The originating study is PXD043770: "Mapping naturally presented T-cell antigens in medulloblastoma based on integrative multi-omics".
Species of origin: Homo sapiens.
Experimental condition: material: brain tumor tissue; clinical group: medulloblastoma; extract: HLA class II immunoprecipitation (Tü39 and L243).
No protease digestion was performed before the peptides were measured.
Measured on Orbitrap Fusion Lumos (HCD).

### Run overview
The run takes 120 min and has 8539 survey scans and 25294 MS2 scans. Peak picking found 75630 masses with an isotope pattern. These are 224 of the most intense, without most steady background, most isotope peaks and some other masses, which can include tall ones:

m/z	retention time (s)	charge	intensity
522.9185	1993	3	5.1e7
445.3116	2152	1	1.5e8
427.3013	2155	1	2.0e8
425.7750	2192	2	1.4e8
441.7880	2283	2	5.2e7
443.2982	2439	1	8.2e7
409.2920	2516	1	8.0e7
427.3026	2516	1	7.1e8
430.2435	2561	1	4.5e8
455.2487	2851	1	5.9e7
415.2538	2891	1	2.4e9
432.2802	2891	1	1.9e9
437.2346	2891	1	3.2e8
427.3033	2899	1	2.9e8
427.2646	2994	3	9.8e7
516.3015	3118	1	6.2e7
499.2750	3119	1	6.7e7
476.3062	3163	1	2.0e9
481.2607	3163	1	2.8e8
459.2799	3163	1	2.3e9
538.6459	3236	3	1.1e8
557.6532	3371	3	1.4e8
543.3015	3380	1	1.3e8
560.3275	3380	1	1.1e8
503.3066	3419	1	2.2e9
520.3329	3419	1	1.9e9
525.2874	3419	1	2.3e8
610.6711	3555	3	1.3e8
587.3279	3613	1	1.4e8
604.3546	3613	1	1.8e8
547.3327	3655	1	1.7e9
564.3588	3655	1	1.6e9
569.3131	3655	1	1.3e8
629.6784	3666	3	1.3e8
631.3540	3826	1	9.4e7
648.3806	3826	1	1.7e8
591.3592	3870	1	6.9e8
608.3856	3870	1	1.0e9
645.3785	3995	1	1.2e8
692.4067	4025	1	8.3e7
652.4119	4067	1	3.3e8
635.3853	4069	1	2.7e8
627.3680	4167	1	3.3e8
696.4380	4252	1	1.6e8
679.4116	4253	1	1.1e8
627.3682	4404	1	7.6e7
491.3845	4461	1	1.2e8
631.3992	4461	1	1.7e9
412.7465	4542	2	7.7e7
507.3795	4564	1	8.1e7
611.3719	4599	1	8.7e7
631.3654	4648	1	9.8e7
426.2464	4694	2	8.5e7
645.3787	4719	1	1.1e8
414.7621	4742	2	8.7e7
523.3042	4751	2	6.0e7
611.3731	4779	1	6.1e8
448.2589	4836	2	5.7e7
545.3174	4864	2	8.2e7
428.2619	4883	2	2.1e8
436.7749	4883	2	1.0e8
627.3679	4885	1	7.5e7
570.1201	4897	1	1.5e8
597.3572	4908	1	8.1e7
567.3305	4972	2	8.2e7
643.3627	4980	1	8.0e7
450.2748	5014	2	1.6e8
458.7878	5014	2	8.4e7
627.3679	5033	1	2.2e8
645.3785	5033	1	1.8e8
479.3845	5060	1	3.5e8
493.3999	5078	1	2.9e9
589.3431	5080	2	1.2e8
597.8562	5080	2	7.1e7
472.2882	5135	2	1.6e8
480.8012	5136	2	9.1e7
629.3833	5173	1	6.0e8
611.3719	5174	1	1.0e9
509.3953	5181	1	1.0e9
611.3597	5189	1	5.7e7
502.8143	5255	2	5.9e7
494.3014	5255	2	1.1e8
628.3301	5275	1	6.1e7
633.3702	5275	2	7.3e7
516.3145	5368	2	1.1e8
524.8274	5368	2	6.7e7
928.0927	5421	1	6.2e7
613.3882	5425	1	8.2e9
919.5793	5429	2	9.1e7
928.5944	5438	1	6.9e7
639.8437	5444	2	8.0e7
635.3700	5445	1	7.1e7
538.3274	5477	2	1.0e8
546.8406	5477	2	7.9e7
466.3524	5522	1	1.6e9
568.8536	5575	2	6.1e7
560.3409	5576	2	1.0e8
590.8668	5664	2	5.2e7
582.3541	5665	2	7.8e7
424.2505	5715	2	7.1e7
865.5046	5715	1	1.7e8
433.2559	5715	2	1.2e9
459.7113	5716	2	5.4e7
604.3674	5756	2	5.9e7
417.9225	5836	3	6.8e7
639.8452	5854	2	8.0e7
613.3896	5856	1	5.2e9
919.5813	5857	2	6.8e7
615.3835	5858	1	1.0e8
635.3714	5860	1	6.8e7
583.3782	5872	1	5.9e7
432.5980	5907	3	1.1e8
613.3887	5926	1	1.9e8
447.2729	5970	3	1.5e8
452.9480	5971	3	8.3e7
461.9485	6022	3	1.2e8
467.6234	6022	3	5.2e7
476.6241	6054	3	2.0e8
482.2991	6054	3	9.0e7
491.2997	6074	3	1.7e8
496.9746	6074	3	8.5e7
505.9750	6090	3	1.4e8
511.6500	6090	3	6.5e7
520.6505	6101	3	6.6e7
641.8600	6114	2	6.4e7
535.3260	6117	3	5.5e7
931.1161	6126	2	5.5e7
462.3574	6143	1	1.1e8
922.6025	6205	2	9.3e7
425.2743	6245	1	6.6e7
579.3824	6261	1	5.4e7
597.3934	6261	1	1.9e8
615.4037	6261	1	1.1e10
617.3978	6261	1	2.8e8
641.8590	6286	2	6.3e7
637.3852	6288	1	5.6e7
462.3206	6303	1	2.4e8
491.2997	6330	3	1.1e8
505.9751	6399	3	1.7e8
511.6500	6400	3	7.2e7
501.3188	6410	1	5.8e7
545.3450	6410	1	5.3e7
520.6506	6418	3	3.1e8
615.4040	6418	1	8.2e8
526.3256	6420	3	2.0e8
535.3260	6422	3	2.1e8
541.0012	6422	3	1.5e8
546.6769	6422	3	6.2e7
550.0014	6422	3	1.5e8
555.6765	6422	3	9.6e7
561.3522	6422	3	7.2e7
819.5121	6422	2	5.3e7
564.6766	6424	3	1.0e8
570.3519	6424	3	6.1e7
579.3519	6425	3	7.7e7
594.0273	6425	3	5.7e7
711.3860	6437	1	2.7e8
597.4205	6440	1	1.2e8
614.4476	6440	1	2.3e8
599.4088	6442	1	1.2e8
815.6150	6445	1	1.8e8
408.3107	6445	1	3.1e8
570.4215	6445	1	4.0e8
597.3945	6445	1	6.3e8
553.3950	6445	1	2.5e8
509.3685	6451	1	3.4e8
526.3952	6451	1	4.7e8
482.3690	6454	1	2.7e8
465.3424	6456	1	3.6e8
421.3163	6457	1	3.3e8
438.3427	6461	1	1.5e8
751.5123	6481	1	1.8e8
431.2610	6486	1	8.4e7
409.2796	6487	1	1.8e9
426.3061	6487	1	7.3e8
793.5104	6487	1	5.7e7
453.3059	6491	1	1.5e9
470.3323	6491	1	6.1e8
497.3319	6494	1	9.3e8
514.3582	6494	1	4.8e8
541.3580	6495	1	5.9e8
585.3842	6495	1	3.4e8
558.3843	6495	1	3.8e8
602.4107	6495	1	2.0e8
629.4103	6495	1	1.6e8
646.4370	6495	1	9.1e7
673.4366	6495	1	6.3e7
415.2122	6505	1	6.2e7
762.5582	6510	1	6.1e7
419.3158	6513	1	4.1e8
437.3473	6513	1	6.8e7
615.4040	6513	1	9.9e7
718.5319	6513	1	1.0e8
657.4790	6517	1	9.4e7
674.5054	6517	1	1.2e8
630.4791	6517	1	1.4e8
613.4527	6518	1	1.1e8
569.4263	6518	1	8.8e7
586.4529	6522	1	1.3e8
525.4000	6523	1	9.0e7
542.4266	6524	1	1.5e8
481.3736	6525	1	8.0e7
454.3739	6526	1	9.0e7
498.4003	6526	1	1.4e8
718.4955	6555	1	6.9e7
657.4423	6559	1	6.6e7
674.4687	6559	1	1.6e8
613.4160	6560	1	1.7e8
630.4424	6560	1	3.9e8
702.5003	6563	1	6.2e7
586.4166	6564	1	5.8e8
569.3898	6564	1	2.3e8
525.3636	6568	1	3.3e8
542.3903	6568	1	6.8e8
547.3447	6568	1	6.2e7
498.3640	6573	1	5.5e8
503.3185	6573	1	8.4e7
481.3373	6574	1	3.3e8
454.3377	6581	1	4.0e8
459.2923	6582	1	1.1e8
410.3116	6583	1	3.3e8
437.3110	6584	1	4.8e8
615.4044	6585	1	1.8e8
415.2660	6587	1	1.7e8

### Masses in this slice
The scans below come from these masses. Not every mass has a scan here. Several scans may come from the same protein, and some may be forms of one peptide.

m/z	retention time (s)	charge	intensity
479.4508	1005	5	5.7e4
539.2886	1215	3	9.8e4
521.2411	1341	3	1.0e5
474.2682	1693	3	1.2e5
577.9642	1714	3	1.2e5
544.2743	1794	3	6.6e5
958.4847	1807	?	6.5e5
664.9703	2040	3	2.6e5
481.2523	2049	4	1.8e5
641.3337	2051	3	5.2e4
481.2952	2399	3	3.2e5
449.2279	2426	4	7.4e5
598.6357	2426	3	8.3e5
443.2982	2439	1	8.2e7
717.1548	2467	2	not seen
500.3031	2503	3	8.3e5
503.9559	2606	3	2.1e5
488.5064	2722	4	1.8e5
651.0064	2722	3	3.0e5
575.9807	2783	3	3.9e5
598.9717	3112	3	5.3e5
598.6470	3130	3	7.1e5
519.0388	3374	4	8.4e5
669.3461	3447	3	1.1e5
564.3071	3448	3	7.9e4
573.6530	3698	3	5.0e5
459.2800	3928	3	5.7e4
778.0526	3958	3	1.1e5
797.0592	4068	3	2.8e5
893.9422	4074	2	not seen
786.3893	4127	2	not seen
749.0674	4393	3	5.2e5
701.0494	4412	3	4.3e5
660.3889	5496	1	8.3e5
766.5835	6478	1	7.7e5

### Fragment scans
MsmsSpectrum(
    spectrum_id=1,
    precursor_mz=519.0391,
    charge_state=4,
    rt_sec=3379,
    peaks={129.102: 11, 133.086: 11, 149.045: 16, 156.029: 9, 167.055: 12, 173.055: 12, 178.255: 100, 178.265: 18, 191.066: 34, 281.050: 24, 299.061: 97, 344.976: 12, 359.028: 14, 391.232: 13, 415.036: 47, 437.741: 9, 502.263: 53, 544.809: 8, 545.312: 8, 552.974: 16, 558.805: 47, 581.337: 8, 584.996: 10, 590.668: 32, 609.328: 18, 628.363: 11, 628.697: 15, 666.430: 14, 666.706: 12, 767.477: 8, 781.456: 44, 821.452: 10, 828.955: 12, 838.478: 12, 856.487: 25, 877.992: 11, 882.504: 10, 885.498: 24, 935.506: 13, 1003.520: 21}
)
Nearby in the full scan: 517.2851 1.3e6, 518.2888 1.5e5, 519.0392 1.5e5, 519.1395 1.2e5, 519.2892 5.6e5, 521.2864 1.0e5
Shortlist:
#1 KPERSYLEITPSRVILDG (good, 90%)
Annotation:
173.055	y2-H2O
191.066	y2
437.741	b7(2+)
502.263	b8(2+)
552.974	b14(3+)
558.805	b9(2+)
590.668	b15(3+)
609.328	b10(2+)
628.363	b16(3+)
628.697	b16(3+) 13C
666.430	internal PSRVIL
666.706	b17(3+)
828.955	b14(2+)
838.478	y8-H2O
856.487	y8
885.498	b15(2+)
1003.520	b8

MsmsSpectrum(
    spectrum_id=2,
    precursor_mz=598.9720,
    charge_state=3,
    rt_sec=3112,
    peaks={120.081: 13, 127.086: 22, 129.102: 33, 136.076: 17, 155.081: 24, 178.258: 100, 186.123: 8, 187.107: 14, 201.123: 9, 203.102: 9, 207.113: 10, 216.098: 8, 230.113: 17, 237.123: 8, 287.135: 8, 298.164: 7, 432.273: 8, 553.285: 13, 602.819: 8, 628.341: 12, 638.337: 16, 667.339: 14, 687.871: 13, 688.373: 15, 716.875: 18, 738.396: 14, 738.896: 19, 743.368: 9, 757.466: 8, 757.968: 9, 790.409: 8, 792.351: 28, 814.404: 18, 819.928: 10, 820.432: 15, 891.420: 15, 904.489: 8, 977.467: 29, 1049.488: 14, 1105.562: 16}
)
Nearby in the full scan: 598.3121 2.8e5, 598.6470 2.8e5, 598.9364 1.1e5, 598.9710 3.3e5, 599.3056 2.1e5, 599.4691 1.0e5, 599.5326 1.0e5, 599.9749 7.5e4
Shortlist:
#1 AGSFVGKVSAVDKDFGPN (good, 90%)
Annotation:
120.081	Imm-F
216.098	b3
230.113	y2
287.135	y3
667.339	y13(2+)
716.875	y14(2+)
790.409	y15(2+)
792.351	y7
891.420	y8
904.489	b10
1049.488	y10
Further peaks fit a co-eluting peptide: GPYTVAVKYADQEVPR, 3+, precursor 598.31. Ions: b2 155.081, y5 628.341, y6 743.368, y7 814.404, y8 977.467, y9 1105.562

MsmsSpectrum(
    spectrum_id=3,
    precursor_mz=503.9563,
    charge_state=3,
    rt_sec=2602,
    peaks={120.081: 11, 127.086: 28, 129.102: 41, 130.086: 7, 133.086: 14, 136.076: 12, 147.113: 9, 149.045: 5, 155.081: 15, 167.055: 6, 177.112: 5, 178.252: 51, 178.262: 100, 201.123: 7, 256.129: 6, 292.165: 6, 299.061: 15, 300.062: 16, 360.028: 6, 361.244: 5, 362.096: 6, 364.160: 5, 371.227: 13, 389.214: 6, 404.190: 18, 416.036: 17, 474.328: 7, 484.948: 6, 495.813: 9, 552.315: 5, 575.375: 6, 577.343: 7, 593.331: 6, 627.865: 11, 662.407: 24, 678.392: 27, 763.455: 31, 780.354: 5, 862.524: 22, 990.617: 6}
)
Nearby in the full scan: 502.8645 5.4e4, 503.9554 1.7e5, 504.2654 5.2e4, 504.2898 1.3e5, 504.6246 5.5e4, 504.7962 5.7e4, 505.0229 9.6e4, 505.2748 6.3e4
Shortlist:
#1 GPTTYKVTSTLTIK (firm, 99%)
Annotation:
127.086	a2
129.102	y1-H2O
130.086	y1-NH3
136.076	Imm-Y
147.113	y1
155.081	b2
256.129	b3
361.244	y3
474.328	y4
484.948	y13(3+)
495.813	y9(2+)
575.375	y5
577.343	y10(2+)
627.865	y11(2+)
662.407	y6
678.392	y12(2+)
763.455	y7
862.524	y8
990.617	y9

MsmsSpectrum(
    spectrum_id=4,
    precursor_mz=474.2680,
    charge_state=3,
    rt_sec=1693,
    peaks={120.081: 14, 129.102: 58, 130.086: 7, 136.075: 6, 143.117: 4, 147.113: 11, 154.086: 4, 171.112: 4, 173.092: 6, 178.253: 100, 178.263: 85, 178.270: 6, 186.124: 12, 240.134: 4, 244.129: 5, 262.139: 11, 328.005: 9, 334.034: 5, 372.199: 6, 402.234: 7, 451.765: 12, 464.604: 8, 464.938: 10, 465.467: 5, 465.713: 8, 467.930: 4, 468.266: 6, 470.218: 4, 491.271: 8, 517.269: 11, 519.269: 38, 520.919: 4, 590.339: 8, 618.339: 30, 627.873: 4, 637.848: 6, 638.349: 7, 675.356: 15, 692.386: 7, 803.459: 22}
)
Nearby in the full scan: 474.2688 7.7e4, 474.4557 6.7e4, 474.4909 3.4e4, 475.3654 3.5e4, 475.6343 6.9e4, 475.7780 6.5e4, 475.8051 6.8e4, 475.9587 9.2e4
Shortlist:
#1 RAGSFVGKVSAVDK (firm, 99%)
Annotation:
120.081	Imm-F
129.102	y1-H2O
130.086	y1-NH3
147.113	y1
244.129	y2-H2O
262.139	y2
372.199	b4
402.234	b8(2+)
451.765	b9(2+)
468.266	precursor-H2O(3+)
491.271	a5
519.269	b5
590.339	a6
618.339	b6
637.848	b13(2+)
638.349	b13(2+) 13C
675.356	b7
803.459	b8

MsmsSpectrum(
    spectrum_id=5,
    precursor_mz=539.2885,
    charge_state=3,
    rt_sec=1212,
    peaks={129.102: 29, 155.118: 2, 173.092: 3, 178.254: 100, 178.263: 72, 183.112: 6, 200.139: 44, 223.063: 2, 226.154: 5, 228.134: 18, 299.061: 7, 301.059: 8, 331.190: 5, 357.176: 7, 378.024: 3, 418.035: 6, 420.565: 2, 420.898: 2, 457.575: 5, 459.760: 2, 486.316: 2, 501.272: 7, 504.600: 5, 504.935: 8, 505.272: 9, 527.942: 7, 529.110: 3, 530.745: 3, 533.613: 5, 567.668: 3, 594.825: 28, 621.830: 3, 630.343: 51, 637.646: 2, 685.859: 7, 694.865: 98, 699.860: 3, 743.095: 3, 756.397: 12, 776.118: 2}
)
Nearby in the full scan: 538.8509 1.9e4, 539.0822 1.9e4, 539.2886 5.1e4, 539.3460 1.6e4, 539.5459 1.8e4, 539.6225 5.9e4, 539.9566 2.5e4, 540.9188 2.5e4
Shortlist:
#1 NLEAGNVKETRASRA (good, 90%)
Annotation:
200.139	a2
228.134	b2
331.190	y6(2+)
357.176	b3
420.565	y12(3+)
420.898	y12(3+) 13C
459.760	y8(2+)
501.272	y14(3+)
533.613	precursor-NH3(3+)
594.825	y11(2+)
621.830	y12-NH3(2+)
630.343	y12(2+)
685.859	b13(2+)
694.865	y13(2+)

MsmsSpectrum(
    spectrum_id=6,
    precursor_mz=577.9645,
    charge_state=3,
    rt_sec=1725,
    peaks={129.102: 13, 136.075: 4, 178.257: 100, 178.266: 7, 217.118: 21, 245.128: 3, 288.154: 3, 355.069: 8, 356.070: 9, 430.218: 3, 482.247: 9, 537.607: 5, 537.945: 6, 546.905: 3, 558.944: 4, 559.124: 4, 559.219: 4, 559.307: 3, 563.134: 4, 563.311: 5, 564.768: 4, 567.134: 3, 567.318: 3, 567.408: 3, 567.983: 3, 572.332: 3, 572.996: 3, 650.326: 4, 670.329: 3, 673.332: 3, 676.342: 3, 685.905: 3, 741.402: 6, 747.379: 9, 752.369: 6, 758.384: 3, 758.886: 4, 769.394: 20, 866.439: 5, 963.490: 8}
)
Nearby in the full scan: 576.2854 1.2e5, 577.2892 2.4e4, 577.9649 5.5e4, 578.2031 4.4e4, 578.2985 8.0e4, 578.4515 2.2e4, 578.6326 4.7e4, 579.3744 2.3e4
Shortlist:
#1 NPQSRSVPPSASHVAPT (good, 90%)
Annotation:
217.118	y2
288.154	y3
482.247	b9(2+)
670.329	b6
673.332	b13(2+)
741.402	a7
752.369	b7-NH3
758.384	b15(2+)
758.886	b15(2+) 13C
769.394	b7
866.439	b8
963.490	b9

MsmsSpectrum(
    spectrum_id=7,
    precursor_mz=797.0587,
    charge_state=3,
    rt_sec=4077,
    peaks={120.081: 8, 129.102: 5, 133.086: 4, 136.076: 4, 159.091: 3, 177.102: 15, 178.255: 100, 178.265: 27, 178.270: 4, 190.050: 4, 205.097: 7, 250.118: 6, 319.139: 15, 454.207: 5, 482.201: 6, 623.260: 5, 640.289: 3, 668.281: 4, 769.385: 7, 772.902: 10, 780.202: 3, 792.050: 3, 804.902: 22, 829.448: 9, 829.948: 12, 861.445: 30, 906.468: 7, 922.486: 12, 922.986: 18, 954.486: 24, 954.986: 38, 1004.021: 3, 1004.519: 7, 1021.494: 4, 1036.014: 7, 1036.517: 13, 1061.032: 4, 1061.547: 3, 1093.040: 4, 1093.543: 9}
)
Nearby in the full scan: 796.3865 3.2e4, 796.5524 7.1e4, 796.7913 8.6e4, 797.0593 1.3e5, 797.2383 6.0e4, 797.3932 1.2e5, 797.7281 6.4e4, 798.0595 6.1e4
Shortlist:
#1 GFNYWIASSRSVDLQTRIM[Oxidation]E (good, 90%)
Annotation:
120.081	Imm-F
136.076	Imm-Y
159.091	Imm-W
177.102	a2
205.097	b2
319.139	b3
454.207	a4
482.201	b4
640.289	a5
668.281	b5
769.385	y13(2+)
772.902	y14-CH4SO(2+)
804.902	y14(2+)
829.448	y15-CH4SO(2+)
829.948	y15-CH4SO(2+) 13C
861.445	y15(2+)
906.468	y7
922.486	y16-CH4SO(2+)
922.986	y16-CH4SO(2+) 13C
954.486	y16(2+)
954.986	y16(2+) 13C
1004.021	y17-CH4SO(2+)
1004.519	y17-CH4SO(2+) 13C
1021.494	y8
1036.014	y17(2+)
1036.517	y17(2+) 13C
1061.032	y18-CH4SO(2+)
1093.040	y18(2+)
1093.543	y18(2+) 13C

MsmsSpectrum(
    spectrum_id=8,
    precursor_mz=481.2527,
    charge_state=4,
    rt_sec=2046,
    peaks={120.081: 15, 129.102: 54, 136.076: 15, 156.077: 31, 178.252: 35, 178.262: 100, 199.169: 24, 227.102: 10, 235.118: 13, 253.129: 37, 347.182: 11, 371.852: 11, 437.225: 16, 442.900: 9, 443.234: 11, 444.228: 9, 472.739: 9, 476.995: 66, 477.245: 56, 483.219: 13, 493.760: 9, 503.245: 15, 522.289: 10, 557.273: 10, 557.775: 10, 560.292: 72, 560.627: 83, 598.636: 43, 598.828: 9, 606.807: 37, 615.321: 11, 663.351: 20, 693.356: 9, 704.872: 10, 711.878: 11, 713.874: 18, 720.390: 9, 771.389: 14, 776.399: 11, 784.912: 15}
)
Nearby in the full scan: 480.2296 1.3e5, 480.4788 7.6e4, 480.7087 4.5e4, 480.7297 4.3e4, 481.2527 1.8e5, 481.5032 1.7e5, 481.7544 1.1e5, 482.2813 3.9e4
Shortlist:
#1 KDPANRRYEVPLETPH (firm, 99%)
Annotation:
136.076	Imm-Y
156.077	y1
227.102	b2-NH3
235.118	y2-H2O
253.129	y2
347.182	y6(2+)
442.900	b11(3+)
443.234	b11(3+) 13C
476.995	precursor-NH3(4+)
477.245	precursor-NH3(4+) 13C
483.219	y4
557.273	b9-NH3(2+)
557.775	b9-NH3(2+) 13C
560.292	y14(3+)
560.627	y14(3+) 13C
598.636	y15(3+)
606.807	b10-NH3(2+)
615.321	b10(2+)
693.356	y6
711.878	b12-NH3(2+)
720.390	b12(2+)
776.399	b13-NH3(2+)
784.912	b13(2+)

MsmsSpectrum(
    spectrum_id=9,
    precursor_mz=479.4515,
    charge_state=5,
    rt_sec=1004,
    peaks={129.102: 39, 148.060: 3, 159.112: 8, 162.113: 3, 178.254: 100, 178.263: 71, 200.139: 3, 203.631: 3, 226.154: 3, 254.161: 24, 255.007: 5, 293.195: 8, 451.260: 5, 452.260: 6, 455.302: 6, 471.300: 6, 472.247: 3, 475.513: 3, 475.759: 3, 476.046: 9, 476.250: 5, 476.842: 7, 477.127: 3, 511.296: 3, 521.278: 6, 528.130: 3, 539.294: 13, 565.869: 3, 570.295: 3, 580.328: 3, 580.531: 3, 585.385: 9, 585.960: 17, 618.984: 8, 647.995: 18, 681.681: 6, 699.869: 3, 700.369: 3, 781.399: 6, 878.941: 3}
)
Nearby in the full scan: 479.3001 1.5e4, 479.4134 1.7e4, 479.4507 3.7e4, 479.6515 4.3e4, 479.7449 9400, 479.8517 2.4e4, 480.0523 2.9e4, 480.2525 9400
Shortlist:
#1 RPPTSVGHYKMVKHRGDKGNE (good, 90%)
Annotation:
148.060	y1
254.161	b2
452.260	b4
476.046	precursor-NH3(5+)
476.250	precursor-NH3(5+) 13C
511.296	a5
539.294	b5
570.295	y10(2+)
585.960	y15(3+)
618.984	y16(3+)
647.995	y17(3+)
681.681	y18(3+)
699.869	y12(2+)
700.369	y12(2+) 13C
781.399	y13(2+)

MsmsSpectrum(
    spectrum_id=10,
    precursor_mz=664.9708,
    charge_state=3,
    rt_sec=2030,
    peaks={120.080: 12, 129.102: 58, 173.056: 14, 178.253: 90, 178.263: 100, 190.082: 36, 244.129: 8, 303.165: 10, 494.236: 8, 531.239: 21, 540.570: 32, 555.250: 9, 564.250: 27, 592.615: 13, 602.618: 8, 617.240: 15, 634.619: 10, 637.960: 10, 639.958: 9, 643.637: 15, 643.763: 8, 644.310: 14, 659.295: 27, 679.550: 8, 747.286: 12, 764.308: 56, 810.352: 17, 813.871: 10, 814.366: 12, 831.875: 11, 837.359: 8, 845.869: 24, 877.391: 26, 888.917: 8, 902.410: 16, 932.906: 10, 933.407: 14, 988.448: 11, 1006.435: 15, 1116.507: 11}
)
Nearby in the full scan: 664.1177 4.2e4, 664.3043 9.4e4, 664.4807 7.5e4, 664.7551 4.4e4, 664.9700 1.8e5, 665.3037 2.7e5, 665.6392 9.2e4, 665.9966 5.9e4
Shortlist:
#1 KDDEEFIESNKM[Oxidation]HAING (firm, 99%)
Annotation:
120.080	Imm-F
173.056	y2-NH3
190.082	y2
244.129	b2
303.165	y3
494.236	y9(2+)
617.240	b5
643.637	precursor-CH4SO(3+)
659.295	precursor-NH3(3+)
747.286	b6-NH3
764.308	b6
810.352	b13(2+)
837.359	b14-NH3(2+)
845.869	b14(2+)
877.391	b7
902.410	b15(2+)
932.906	y16(2+)
933.407	y16(2+) 13C
1006.435	b8
1116.507	y10

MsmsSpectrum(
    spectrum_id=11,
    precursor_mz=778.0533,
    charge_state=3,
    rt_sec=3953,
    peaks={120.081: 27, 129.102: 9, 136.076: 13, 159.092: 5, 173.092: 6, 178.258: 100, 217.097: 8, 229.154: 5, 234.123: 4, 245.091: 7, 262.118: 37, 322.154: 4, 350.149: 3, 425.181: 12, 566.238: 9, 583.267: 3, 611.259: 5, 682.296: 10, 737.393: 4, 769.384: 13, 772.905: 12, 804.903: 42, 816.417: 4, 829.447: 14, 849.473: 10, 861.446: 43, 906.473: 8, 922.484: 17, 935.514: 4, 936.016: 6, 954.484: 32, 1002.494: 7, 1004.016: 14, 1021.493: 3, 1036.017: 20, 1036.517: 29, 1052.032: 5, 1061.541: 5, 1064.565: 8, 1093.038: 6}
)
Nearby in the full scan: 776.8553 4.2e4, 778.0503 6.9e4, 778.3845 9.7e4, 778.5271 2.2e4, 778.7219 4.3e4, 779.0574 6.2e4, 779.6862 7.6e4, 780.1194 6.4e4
Compared with scan 7, this peptide measures about 57.02 Da lighter. The peaks in common include that scan's y7, y8, y13(2+), y14(2+), y15(2+), y16(2+) and y17(2+). Moved by the same mass: that scan's b3 to 262.118 (b2 here), b4 to 425.181 (b3 here), b5 to 611.259 (b4 here).
Shortlist:
#1 FNYWIASSRSVDLQTRIM[Oxidation]E (good, 90%)
Annotation:
120.081	Imm-F
136.076	Imm-Y
159.092	Imm-W
234.123	a2
245.091	b2-NH3
262.118	b2
322.154	internal YW-CO
350.149	internal YW
425.181	b3
583.267	a4
611.259	b4
769.384	y13(2+)
772.905	y14-CH4SO(2+)
804.903	y14(2+)
829.447	y15-CH4SO(2+)
861.446	y15(2+)
906.473	y7
922.484	y16-CH4SO(2+)
954.484	y16(2+)
1004.016	y17-CH4SO(2+)
1021.493	y8
1036.017	y17(2+)
1036.517	y17(2+) 13C
1093.038	b18(2+)

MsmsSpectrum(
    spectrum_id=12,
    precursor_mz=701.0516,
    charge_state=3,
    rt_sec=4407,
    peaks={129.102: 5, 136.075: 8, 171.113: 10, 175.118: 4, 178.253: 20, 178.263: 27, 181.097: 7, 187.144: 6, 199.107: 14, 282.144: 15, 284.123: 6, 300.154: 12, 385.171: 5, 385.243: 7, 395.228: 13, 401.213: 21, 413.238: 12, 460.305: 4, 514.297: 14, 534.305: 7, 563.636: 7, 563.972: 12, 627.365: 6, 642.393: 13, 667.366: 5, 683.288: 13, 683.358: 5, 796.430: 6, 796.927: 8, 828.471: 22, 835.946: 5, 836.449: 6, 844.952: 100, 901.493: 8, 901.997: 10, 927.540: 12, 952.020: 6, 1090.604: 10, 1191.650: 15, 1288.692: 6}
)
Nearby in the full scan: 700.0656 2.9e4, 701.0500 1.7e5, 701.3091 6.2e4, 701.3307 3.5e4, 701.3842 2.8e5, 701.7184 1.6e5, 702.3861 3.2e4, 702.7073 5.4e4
Shortlist:
#1 TPTLPGETLTYVWKIPER (firm, 99%)
Annotation:
136.075	Imm-Y
171.113	a2
175.118	y1
181.097	b2-H2O
199.107	b2
282.144	b3-H2O
284.123	internal PGE
300.154	b3
385.171	internal PGET
385.243	a4
395.228	b4-H2O
401.213	y3
413.238	b4
514.297	y4
642.393	y5
667.366	y17(3+)
796.430	y13(2+)
796.927	y13(2+) 13C
828.471	y6
835.946	y14-H2O(2+)
836.449	y14-H2O(2+) 13C
844.952	y14(2+)
901.493	y15(2+)
901.997	y15(2+) 13C
927.540	y7
952.020	y16(2+)
1090.604	y8
1191.650	y9

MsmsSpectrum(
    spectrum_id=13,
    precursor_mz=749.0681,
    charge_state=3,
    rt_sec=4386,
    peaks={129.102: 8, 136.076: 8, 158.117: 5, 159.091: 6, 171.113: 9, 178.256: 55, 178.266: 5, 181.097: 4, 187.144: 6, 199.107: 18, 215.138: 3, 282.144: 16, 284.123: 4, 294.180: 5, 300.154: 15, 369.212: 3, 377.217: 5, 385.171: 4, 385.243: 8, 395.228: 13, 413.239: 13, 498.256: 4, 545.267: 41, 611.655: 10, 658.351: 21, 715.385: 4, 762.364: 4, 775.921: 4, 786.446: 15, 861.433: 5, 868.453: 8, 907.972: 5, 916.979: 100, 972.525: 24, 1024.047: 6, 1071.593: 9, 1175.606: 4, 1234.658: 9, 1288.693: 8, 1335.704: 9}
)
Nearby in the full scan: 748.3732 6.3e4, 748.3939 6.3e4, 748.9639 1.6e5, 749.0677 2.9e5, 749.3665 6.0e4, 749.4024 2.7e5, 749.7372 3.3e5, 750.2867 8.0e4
Against scan 12, this peptide measures about 144.05 Da heavier. Shared peaks include scan 12's b2, b3 and b4. Moved by the same mass: scan 12's y3 to 545.267 (y5 here), y4 to 658.351 (y6 here), y5 to 786.446 (y7 here), y6 to 972.525 (y8 here), y7 to 1071.593 (y9 here).
Shortlist:
#1 TPTLPGETLTYVWKIPERSG (firm, 99%)
Annotation:
136.076	Imm-Y
159.091	Imm-W
171.113	a2
181.097	b2-H2O
187.144	internal TL-CO
199.107	b2
215.138	internal TL
282.144	b3-H2O
284.123	internal PGE
300.154	b3
369.212	internal TLPG
385.171	internal PGET
385.243	a4
395.228	b4-H2O
413.239	b4
498.256	internal PGETL
545.267	y5
658.351	y6
715.385	y19(3+)
786.446	y7
868.453	y15(2+)
907.972	y16-H2O(2+)
916.979	y16(2+)
972.525	y8
1024.047	y18(2+)
1071.593	y9
1234.658	y10
1335.704	y11

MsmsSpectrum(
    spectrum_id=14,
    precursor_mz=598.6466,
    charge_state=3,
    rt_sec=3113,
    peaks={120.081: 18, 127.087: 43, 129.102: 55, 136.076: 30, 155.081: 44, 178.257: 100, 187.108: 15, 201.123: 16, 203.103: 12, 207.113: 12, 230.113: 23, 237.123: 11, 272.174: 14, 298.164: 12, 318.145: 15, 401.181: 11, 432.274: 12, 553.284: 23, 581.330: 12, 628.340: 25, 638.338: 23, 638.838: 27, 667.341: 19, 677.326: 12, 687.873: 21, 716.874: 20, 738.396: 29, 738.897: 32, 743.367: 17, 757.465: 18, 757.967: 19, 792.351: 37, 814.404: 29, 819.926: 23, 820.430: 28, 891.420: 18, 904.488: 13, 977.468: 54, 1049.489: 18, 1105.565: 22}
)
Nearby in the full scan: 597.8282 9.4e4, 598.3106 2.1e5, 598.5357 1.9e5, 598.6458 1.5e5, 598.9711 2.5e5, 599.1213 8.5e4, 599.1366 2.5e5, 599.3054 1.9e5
Shortlist:
#1 AGSFVGKVSAVDKDFGPN-[Amidated] (tentative, 60%)
Annotation:
120.081	Imm-F
638.338	y12(2+)
638.838	y12(2+) 13C
904.488	b10
Further peaks fit a co-eluting peptide: GPYTVAVKYADQEVPR, 3+, precursor 598.31. Ions: b2 155.081, y2 272.174, b3 318.145, y5 628.340, y6 743.367, y7 814.404, y8 977.468, y9 1105.565

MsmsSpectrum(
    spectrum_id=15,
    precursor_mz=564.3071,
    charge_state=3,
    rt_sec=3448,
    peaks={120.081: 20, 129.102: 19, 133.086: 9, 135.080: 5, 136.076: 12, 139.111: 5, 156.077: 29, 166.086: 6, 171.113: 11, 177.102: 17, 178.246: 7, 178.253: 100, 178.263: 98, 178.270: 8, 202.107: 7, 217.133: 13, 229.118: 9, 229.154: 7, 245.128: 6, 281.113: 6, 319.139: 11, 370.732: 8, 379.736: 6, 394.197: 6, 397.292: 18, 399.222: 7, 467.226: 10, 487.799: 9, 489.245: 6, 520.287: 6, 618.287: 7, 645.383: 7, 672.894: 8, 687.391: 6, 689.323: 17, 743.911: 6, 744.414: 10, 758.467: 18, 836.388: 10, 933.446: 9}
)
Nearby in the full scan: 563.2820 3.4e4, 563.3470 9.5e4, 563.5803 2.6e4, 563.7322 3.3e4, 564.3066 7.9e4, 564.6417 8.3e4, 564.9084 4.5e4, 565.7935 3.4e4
Shortlist:
#1 GFGVRKLPFAEGLYH (firm, 99%)
Annotation:
120.081	Imm-F
136.076	Imm-Y
156.077	y1
177.102	a2
245.128	y4(2+)
319.139	y2
370.732	b7-H2O(2+)
379.736	b7(2+)
467.226	y8(2+)
489.245	y4
618.287	y5
645.383	b6
689.323	y6
743.911	y13(2+)
744.414	y13(2+) 13C
758.467	b7
836.388	y7
933.446	y8

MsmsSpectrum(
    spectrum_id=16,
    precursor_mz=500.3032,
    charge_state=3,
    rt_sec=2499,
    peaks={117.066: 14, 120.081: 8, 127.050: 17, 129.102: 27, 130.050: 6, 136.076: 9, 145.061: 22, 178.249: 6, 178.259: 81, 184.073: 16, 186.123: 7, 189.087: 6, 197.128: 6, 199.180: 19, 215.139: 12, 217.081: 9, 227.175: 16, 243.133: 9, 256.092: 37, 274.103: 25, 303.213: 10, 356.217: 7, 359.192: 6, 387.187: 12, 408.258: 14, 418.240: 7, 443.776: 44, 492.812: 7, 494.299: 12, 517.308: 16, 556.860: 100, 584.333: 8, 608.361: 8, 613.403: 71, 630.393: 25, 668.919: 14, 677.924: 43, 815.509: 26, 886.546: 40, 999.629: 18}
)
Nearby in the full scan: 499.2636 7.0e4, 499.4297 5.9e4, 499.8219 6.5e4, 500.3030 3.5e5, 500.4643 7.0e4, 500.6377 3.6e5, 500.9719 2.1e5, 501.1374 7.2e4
Shortlist:
#1 GSEIIIAGKLVDRK (firm, 99%)
Annotation:
117.066	a2
127.050	b2-H2O
129.102	y1-H2O
145.061	b2
186.123	internal GK
189.087	internal SE-CO
199.180	internal II-CO
215.139	internal EI-CO
217.081	internal SE
227.175	internal II
243.133	internal EI
256.092	b3-H2O
274.103	b3
303.213	y2
356.217	internal EII
359.192	a4
387.187	b4
408.258	y7(2+)
418.240	y3
443.776	y8(2+)
494.299	precursor-H2O(3+)
517.308	y4
556.860	y10(2+)
613.403	y11(2+)
630.393	y5
668.919	y12-H2O(2+)
677.924	y12(2+)
815.509	y7
886.546	y8
999.629	y9

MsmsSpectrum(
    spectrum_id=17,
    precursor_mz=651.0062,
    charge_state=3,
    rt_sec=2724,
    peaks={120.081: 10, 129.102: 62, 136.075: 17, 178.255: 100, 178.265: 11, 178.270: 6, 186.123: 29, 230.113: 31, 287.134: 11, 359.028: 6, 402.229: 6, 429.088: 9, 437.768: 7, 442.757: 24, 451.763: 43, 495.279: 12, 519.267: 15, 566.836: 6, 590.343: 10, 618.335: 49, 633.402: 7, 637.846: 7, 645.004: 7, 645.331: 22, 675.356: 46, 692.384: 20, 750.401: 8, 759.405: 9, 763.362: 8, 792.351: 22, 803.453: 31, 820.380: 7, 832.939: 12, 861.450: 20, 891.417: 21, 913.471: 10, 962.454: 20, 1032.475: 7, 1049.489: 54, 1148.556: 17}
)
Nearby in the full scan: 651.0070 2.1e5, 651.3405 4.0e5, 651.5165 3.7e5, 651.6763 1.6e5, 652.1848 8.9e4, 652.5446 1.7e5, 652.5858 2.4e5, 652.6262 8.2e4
Compared with scan 2, this peptide measures about 156.10 Da heavier. Recurring here: scan 2's y2, y3, y7, y8 and y10.
Shortlist:
#1 RAGSFVGKVSAVDKDFGPN (firm, 99%)
Annotation:
120.081	Imm-F
186.123	internal GK
230.113	y2
287.134	y3
402.229	b8(2+)
442.757	b9-H2O(2+)
451.763	b9(2+)
495.279	b10(2+)
519.267	b5
590.343	a6
618.335	b6
637.846	b13(2+)
645.004	precursor-H2O(3+)
645.331	precursor-NH3(3+)
675.356	b7
750.401	b15-H2O(2+)
759.405	b15(2+)
792.351	y7
803.453	b8
832.939	b16(2+)
861.450	b17(2+)
891.417	y8
962.454	y9
1049.489	y10
1148.556	y11

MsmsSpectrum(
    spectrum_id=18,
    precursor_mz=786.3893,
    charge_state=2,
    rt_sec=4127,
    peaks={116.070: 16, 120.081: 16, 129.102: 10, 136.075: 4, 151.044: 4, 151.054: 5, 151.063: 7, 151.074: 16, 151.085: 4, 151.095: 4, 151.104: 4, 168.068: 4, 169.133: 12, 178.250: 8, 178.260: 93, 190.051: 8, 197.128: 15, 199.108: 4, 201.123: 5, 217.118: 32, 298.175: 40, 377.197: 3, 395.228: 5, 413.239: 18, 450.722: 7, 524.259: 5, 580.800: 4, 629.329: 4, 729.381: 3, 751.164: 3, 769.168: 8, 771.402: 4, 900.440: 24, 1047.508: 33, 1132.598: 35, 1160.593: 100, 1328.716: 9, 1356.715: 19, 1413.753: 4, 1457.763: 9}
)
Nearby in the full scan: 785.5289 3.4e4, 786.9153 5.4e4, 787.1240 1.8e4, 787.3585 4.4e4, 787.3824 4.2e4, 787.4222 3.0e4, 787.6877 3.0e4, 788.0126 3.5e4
Shortlist: no peptide assigned
Several fragments fit a peptide of similar m/z: RAELATEEFLPVTP, 2+, precursor 786.92. Ions: y1 116.070, y2 217.118, y4 413.239, b7 771.402, b8 900.440, b9 1047.508, b10 1160.593, b12 1356.715, b13 1457.763

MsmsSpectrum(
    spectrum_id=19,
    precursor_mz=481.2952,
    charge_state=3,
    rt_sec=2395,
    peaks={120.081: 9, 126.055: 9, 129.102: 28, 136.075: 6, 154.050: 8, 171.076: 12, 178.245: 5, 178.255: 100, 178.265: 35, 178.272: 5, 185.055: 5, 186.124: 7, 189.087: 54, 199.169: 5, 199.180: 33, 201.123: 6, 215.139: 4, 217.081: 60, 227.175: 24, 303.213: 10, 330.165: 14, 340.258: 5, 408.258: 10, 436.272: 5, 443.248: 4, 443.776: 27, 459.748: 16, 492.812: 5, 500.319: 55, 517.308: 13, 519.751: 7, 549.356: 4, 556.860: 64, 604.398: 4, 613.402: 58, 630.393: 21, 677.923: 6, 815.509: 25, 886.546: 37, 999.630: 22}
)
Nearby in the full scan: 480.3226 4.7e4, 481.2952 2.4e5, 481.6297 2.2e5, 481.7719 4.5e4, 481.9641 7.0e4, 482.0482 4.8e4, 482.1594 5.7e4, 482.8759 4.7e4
Compared with scan 16, the neutral mass is about 57.02 Da lighter. The peaks in common include that scan's y7, y7(2+), y8, y8(2+), y9, y10(2+), y11(2+) and y12(2+). Shifted by that mass: scan 16's b3 to 217.081 (b2 here), b4 to 330.165 (b3 here).
Shortlist:
#1 SEIIIAGKLVDRK (firm, 99%)
Annotation:
129.102	y1-H2O
186.124	internal GK
189.087	a2
199.180	internal II-CO
217.081	b2
227.175	internal II
303.213	y2
330.165	b3
340.258	internal III
408.258	y7(2+)
443.248	b4
443.776	y8(2+)
500.319	y9(2+)
517.308	y4
556.860	y10(2+)
604.398	y11-H2O(2+)
613.402	y11(2+)
630.393	y5
677.923	y12(2+)
815.509	y7
886.546	y8
999.630	y9

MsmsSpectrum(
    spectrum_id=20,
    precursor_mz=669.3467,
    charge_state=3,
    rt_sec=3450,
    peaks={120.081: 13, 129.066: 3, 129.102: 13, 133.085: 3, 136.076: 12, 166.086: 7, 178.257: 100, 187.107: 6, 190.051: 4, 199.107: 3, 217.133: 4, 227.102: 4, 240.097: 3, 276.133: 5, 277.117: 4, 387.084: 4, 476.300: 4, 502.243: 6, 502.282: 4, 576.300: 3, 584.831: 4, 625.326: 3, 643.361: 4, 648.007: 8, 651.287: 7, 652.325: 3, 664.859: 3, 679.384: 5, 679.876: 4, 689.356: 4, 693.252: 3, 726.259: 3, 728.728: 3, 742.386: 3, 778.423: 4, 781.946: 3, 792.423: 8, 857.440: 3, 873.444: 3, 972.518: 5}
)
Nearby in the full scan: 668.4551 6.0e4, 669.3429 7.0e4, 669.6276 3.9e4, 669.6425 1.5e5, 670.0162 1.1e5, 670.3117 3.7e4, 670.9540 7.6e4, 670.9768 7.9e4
Shortlist:
#1 SPGEKVFQVKVSAPEEQF (good, 90%)
Annotation:
120.081	Imm-F
166.086	y1
276.133	y2-H2O
277.117	y2-NH3
679.384	b13(2+)
792.423	b15(2+)
873.444	b8
972.518	b9

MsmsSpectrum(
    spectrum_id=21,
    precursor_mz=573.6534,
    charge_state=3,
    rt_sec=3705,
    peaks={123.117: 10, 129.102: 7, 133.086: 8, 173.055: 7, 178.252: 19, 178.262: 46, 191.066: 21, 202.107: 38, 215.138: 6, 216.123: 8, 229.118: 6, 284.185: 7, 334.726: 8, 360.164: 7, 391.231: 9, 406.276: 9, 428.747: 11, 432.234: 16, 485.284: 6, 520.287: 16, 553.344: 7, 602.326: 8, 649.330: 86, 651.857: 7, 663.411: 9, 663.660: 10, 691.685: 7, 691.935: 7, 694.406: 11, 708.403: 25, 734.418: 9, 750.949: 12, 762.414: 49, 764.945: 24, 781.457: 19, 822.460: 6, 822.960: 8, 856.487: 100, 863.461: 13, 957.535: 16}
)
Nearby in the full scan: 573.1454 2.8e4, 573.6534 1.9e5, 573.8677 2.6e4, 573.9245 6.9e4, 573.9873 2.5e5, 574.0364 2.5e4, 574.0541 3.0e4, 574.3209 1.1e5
Relative to scan 1, the neutral mass is about 354.19 Da lighter. Recurring here: scan 1's y2 and y8. Shifted by that mass, divided by the ion's charge: scan 1's b8 to 649.330 (b5 here), b10(2+) to 432.234 (b7(2+) here), b14(2+) to 651.857 (b11(2+) here), b15(2+) to 708.403 (b12(2+) here).
Shortlist:
#1 RSYLEITPSRVILDG (firm, 99%)
Annotation:
173.055	y2-H2O
191.066	y2
215.138	internal IT
229.118	internal LD
428.747	y8(2+)
432.234	b7(2+)
520.287	b4
553.344	internal PSRVI
602.326	b10(2+)
649.330	b5
651.857	b11(2+)
708.403	b12(2+)
734.418	a6
762.414	b6
764.945	b13(2+)
822.460	b14(2+)
822.960	b14(2+) 13C
856.487	y8
863.461	b7
957.535	y9

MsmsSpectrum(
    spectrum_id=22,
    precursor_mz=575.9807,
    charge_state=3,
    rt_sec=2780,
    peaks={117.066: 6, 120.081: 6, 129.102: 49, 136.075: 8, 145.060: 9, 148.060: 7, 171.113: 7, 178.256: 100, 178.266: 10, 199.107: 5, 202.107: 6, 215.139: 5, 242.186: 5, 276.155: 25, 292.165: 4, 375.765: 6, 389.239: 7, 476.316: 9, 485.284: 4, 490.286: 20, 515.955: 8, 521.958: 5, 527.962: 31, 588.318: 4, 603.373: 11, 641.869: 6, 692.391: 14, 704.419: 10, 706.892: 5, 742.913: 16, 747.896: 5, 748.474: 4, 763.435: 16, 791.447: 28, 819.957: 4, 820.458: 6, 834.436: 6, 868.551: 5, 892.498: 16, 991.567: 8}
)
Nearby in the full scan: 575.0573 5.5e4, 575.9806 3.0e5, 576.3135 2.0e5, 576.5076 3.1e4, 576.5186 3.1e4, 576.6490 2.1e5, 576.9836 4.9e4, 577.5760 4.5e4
Shortlist:
#1 SGPTTYKVTSTLTIKE (firm, 99%)
Annotation:
117.066	a2
136.075	Imm-Y
145.060	b2
148.060	y1
276.155	y2
389.239	y3
490.286	y4
527.962	y14(3+)
603.373	y5
641.869	y11(2+)
692.391	y12(2+)
704.419	y6
742.913	y13(2+)
791.447	y7
819.957	y15(2+)
820.458	y15(2+) 13C
834.436	b8
892.498	y8
991.567	y9

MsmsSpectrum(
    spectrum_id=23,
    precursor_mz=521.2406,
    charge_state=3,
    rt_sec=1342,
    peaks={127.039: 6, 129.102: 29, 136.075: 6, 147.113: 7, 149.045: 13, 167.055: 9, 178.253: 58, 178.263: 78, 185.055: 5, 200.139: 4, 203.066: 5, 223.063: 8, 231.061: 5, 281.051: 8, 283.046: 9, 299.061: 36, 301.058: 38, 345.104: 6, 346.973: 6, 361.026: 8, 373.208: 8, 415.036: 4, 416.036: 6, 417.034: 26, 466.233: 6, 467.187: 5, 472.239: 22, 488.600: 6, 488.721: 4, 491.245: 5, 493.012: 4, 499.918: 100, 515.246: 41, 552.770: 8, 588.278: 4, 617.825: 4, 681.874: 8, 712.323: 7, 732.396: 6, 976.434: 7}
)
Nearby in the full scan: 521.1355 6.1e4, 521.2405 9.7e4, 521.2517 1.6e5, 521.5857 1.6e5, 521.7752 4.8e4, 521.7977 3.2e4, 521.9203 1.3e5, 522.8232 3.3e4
Shortlist:
#1 DDNIKTYSDHPEK (firm, 99%)
Annotation:
129.102	y1-H2O
136.075	Imm-Y
147.113	y1
203.066	a2
231.061	b2
345.104	b3
373.208	y3
488.721	y8(2+)
552.770	y9(2+)
712.323	y6
976.434	y8

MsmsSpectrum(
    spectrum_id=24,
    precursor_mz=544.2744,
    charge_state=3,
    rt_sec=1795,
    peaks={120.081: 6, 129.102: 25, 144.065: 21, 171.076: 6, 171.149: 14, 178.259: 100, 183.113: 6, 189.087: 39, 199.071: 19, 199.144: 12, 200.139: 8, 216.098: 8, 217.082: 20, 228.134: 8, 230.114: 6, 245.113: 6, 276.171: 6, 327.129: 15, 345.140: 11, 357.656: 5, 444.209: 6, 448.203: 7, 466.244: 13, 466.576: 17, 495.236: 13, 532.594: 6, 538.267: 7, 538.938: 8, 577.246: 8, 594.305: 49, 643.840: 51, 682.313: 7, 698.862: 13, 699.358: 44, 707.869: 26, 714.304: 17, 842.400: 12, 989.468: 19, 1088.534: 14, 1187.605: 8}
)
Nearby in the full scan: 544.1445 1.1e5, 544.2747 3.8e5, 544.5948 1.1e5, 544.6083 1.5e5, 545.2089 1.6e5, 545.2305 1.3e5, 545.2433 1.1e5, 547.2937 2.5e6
Shortlist:
#1 DTQVVVFKHEKEDG (firm, 99%)
Annotation:
120.081	Imm-F
171.149	internal VV-CO
189.087	a2
199.071	b2-H2O
199.144	internal VV
200.139	internal QV-CO
217.082	b2
228.134	internal QV
230.114	internal TQ
276.171	internal FK
327.129	b3-H2O
345.140	b3
357.656	y6(2+)
444.209	b4
448.203	y4
495.236	y8(2+)
538.267	precursor-H2O(3+)
577.246	y5
594.305	y10(2+)
643.840	y11(2+)
698.862	y12-H2O(2+)
699.358	y12-NH3(2+)
707.869	y12(2+)
714.304	y6
842.400	y7
989.468	y8
1088.534	y9
1187.605	y10

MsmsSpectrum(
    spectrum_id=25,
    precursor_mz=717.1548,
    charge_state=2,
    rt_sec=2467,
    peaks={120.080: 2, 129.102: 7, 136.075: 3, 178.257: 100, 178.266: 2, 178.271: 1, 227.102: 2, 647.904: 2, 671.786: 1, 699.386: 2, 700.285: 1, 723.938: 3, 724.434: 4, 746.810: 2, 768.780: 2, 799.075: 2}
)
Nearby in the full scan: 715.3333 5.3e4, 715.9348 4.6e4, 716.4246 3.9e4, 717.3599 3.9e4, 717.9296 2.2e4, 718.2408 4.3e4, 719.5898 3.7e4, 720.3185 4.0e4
Shortlist: unassigned

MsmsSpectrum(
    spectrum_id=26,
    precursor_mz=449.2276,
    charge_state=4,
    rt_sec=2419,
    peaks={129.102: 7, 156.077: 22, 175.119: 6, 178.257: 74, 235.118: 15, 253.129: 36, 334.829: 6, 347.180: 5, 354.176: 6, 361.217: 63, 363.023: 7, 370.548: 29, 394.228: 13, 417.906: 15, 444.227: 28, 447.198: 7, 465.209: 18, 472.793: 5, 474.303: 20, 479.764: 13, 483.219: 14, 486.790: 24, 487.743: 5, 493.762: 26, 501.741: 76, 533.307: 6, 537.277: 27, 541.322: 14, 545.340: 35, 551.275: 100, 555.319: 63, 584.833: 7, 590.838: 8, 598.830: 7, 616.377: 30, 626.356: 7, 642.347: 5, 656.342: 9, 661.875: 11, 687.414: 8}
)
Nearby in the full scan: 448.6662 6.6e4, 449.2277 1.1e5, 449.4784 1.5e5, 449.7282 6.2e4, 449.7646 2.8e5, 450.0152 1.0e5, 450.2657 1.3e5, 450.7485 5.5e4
Relative to scan 8, this peptide measures about 128.10 Da lighter. Shared peaks include scan 8's y1, y2, y4 and y6(2+). Shifted by that mass, divided by the ion's charge: scan 8's b10(2+) to 551.275 (b9(2+) here), b12(2+) to 656.342 (b11(2+) here).
Shortlist:
#1 DPANRRYEVPLETPH (good, 90%)
Annotation:
156.077	y1
235.118	y2-H2O
253.129	y2
334.829	b8(3+)
347.180	y6(2+)
354.176	y3
465.209	y4-H2O
483.219	y4
501.741	b8(2+)
551.275	b9(2+)
656.342	b11(2+)
Further peaks fit a co-eluting peptide: QLRVRFATHAAALSVR, 4+, precursor 449.76. Ions: y1 175.119, y3 361.217, y4 474.303, y5 545.340, y6 616.377, y7 687.414

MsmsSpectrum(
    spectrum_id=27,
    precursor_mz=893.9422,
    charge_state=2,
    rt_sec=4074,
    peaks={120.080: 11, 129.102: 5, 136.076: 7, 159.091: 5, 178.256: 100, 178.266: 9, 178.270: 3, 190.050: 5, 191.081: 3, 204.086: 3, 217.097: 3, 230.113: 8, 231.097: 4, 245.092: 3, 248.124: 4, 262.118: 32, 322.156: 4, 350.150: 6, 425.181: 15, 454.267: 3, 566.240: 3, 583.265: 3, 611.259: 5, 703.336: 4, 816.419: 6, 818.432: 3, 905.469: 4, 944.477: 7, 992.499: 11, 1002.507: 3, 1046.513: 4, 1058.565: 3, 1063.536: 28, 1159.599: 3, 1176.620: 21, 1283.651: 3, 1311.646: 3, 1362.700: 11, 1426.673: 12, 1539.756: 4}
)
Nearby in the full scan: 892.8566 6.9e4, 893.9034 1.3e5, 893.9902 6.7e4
Compared with scan 11, the neutral mass is about 545.27 Da lighter. Recurring here: that scan's b2, b3 and b4.
Shortlist:
#1 FNYWIASSRSVDLQT (firm, 99%)
Annotation:
120.080	Imm-F
136.076	Imm-Y
159.091	Imm-W
230.113	y2-H2O
231.097	y2-NH3
245.092	b2-NH3
248.124	y2
262.118	b2
322.156	internal YW-CO
350.150	internal YW
425.181	b3
583.265	a4
611.259	b4
818.432	y7
905.469	y8
992.499	y9
1046.513	y10-NH3
1063.536	y10
1159.599	y11-NH3
1176.620	y11
1283.651	a11
1311.646	b11
1362.700	y12
1426.673	b12
1539.756	b13

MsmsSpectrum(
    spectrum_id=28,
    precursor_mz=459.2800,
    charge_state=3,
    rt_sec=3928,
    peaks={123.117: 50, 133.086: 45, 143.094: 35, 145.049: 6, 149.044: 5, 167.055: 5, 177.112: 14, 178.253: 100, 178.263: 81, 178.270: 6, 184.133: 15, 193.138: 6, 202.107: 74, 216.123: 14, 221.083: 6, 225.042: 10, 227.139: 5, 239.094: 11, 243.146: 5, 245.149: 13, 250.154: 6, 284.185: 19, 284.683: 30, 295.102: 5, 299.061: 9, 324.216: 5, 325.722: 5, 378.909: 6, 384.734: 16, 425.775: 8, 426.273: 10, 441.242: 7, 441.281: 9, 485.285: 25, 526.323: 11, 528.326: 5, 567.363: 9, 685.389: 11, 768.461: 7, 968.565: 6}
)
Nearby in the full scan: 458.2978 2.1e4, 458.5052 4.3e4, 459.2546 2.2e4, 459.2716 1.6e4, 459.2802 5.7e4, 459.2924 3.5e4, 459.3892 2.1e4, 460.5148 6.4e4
Shortlist: unknown

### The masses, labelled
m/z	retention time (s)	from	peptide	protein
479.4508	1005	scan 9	RPPTSVGHYKMVKHRGDKGNE	B4GALT3
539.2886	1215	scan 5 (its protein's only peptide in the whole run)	NLEAGNVKETRASRA	FBN1 (rests on one peptide)
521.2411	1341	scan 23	DDNIKTYSDHPEK	CP
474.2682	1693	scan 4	RAGSFVGKVSAVDK	FAT4
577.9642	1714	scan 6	NPQSRSVPPSASHVAPT	CP
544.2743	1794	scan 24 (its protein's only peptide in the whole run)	DTQVVVFKHEKEDG	CCT8 (rests on one peptide)
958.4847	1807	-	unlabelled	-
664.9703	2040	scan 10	KDDEEFIESNKM[Oxidation]HAING	CP
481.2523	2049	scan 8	KDPANRRYEVPLETPH	GAA
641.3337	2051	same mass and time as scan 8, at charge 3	KDPANRRYEVPLETPH	GAA
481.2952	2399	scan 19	SEIIIAGKLVDRK	ITIH5
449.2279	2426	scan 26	DPANRRYEVPLETPH	GAA
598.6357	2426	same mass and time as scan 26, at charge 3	DPANRRYEVPLETPH	GAA
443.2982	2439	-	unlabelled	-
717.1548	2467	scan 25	unlabelled	-
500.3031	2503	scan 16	GSEIIIAGKLVDRK	ITIH5
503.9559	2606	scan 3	GPTTYKVTSTLTIK	IGHM (or a close relative)
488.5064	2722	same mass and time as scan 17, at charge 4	RAGSFVGKVSAVDKDFGPN	FAT4
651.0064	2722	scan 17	RAGSFVGKVSAVDKDFGPN	FAT4
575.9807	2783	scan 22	SGPTTYKVTSTLTIKE	IGHM (or a close relative)
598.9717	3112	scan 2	AGSFVGKVSAVDKDFGPN	FAT4
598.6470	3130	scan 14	AGSFVGKVSAVDKDFGPN-[Amidated] (uncertain)	FAT4, if the peptide is right
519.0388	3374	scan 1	KPERSYLEITPSRVILDG	ITIH5
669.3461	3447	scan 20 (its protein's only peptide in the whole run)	SPGEKVFQVKVSAPEEQF	POGLUT2 (rests on one peptide)
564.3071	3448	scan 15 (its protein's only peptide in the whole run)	GFGVRKLPFAEGLYH	PCSK2 (rests on one peptide)
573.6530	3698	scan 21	RSYLEITPSRVILDG	ITIH5
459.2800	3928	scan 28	unlabelled	-
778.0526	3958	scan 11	FNYWIASSRSVDLQTRIM[Oxidation]E	GOLM1
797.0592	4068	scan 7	GFNYWIASSRSVDLQTRIM[Oxidation]E	GOLM1
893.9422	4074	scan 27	FNYWIASSRSVDLQT	GOLM1
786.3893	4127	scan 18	unlabelled	-
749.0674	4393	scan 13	TPTLPGETLTYVWKIPERSG	CP
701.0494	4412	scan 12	TPTLPGETLTYVWKIPER	CP
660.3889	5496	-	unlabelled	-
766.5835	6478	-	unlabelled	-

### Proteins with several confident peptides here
- Scans 1, 16, 19 and 21: 4 peptides of Inter-alpha-trypsin inhibitor heavy chain H5 (ITIH5, Q86UX2). These scans cover residues 509-522 and 750-767 of its 942 residues.
- Scans 2, 4 and 17: 3 peptides of Protocadherin Fat 4 (FAT4, Q6V0I7). These scans cover residues 1114-1132 of its 4981 residues. Scan 14 may belong here too.
- Scans 3 and 22: 2 peptides of Immunoglobulin heavy constant mu (IGHM, P01871). These scans cover residues 171-186 of its 474 residues. Each could also come from a close relative.
- Scans 6, 10, 12, 13 and 23: 5 peptides of Ceruloplasmin (CP, P00450). These scans cover residues 496-512, 847-866, 932-944 and 947-963 of its 1065 residues.
- Scans 7, 11 and 27: 3 peptides of Golgi membrane protein 1 (GOLM1, Q8NBJ4). These scans cover residues 29-48 of its 401 residues.
- Scans 8 and 26: 2 peptides of Lysosomal alpha-glucosidase (GAA, P10253). These scans cover residues 184-199 of its 952 residues.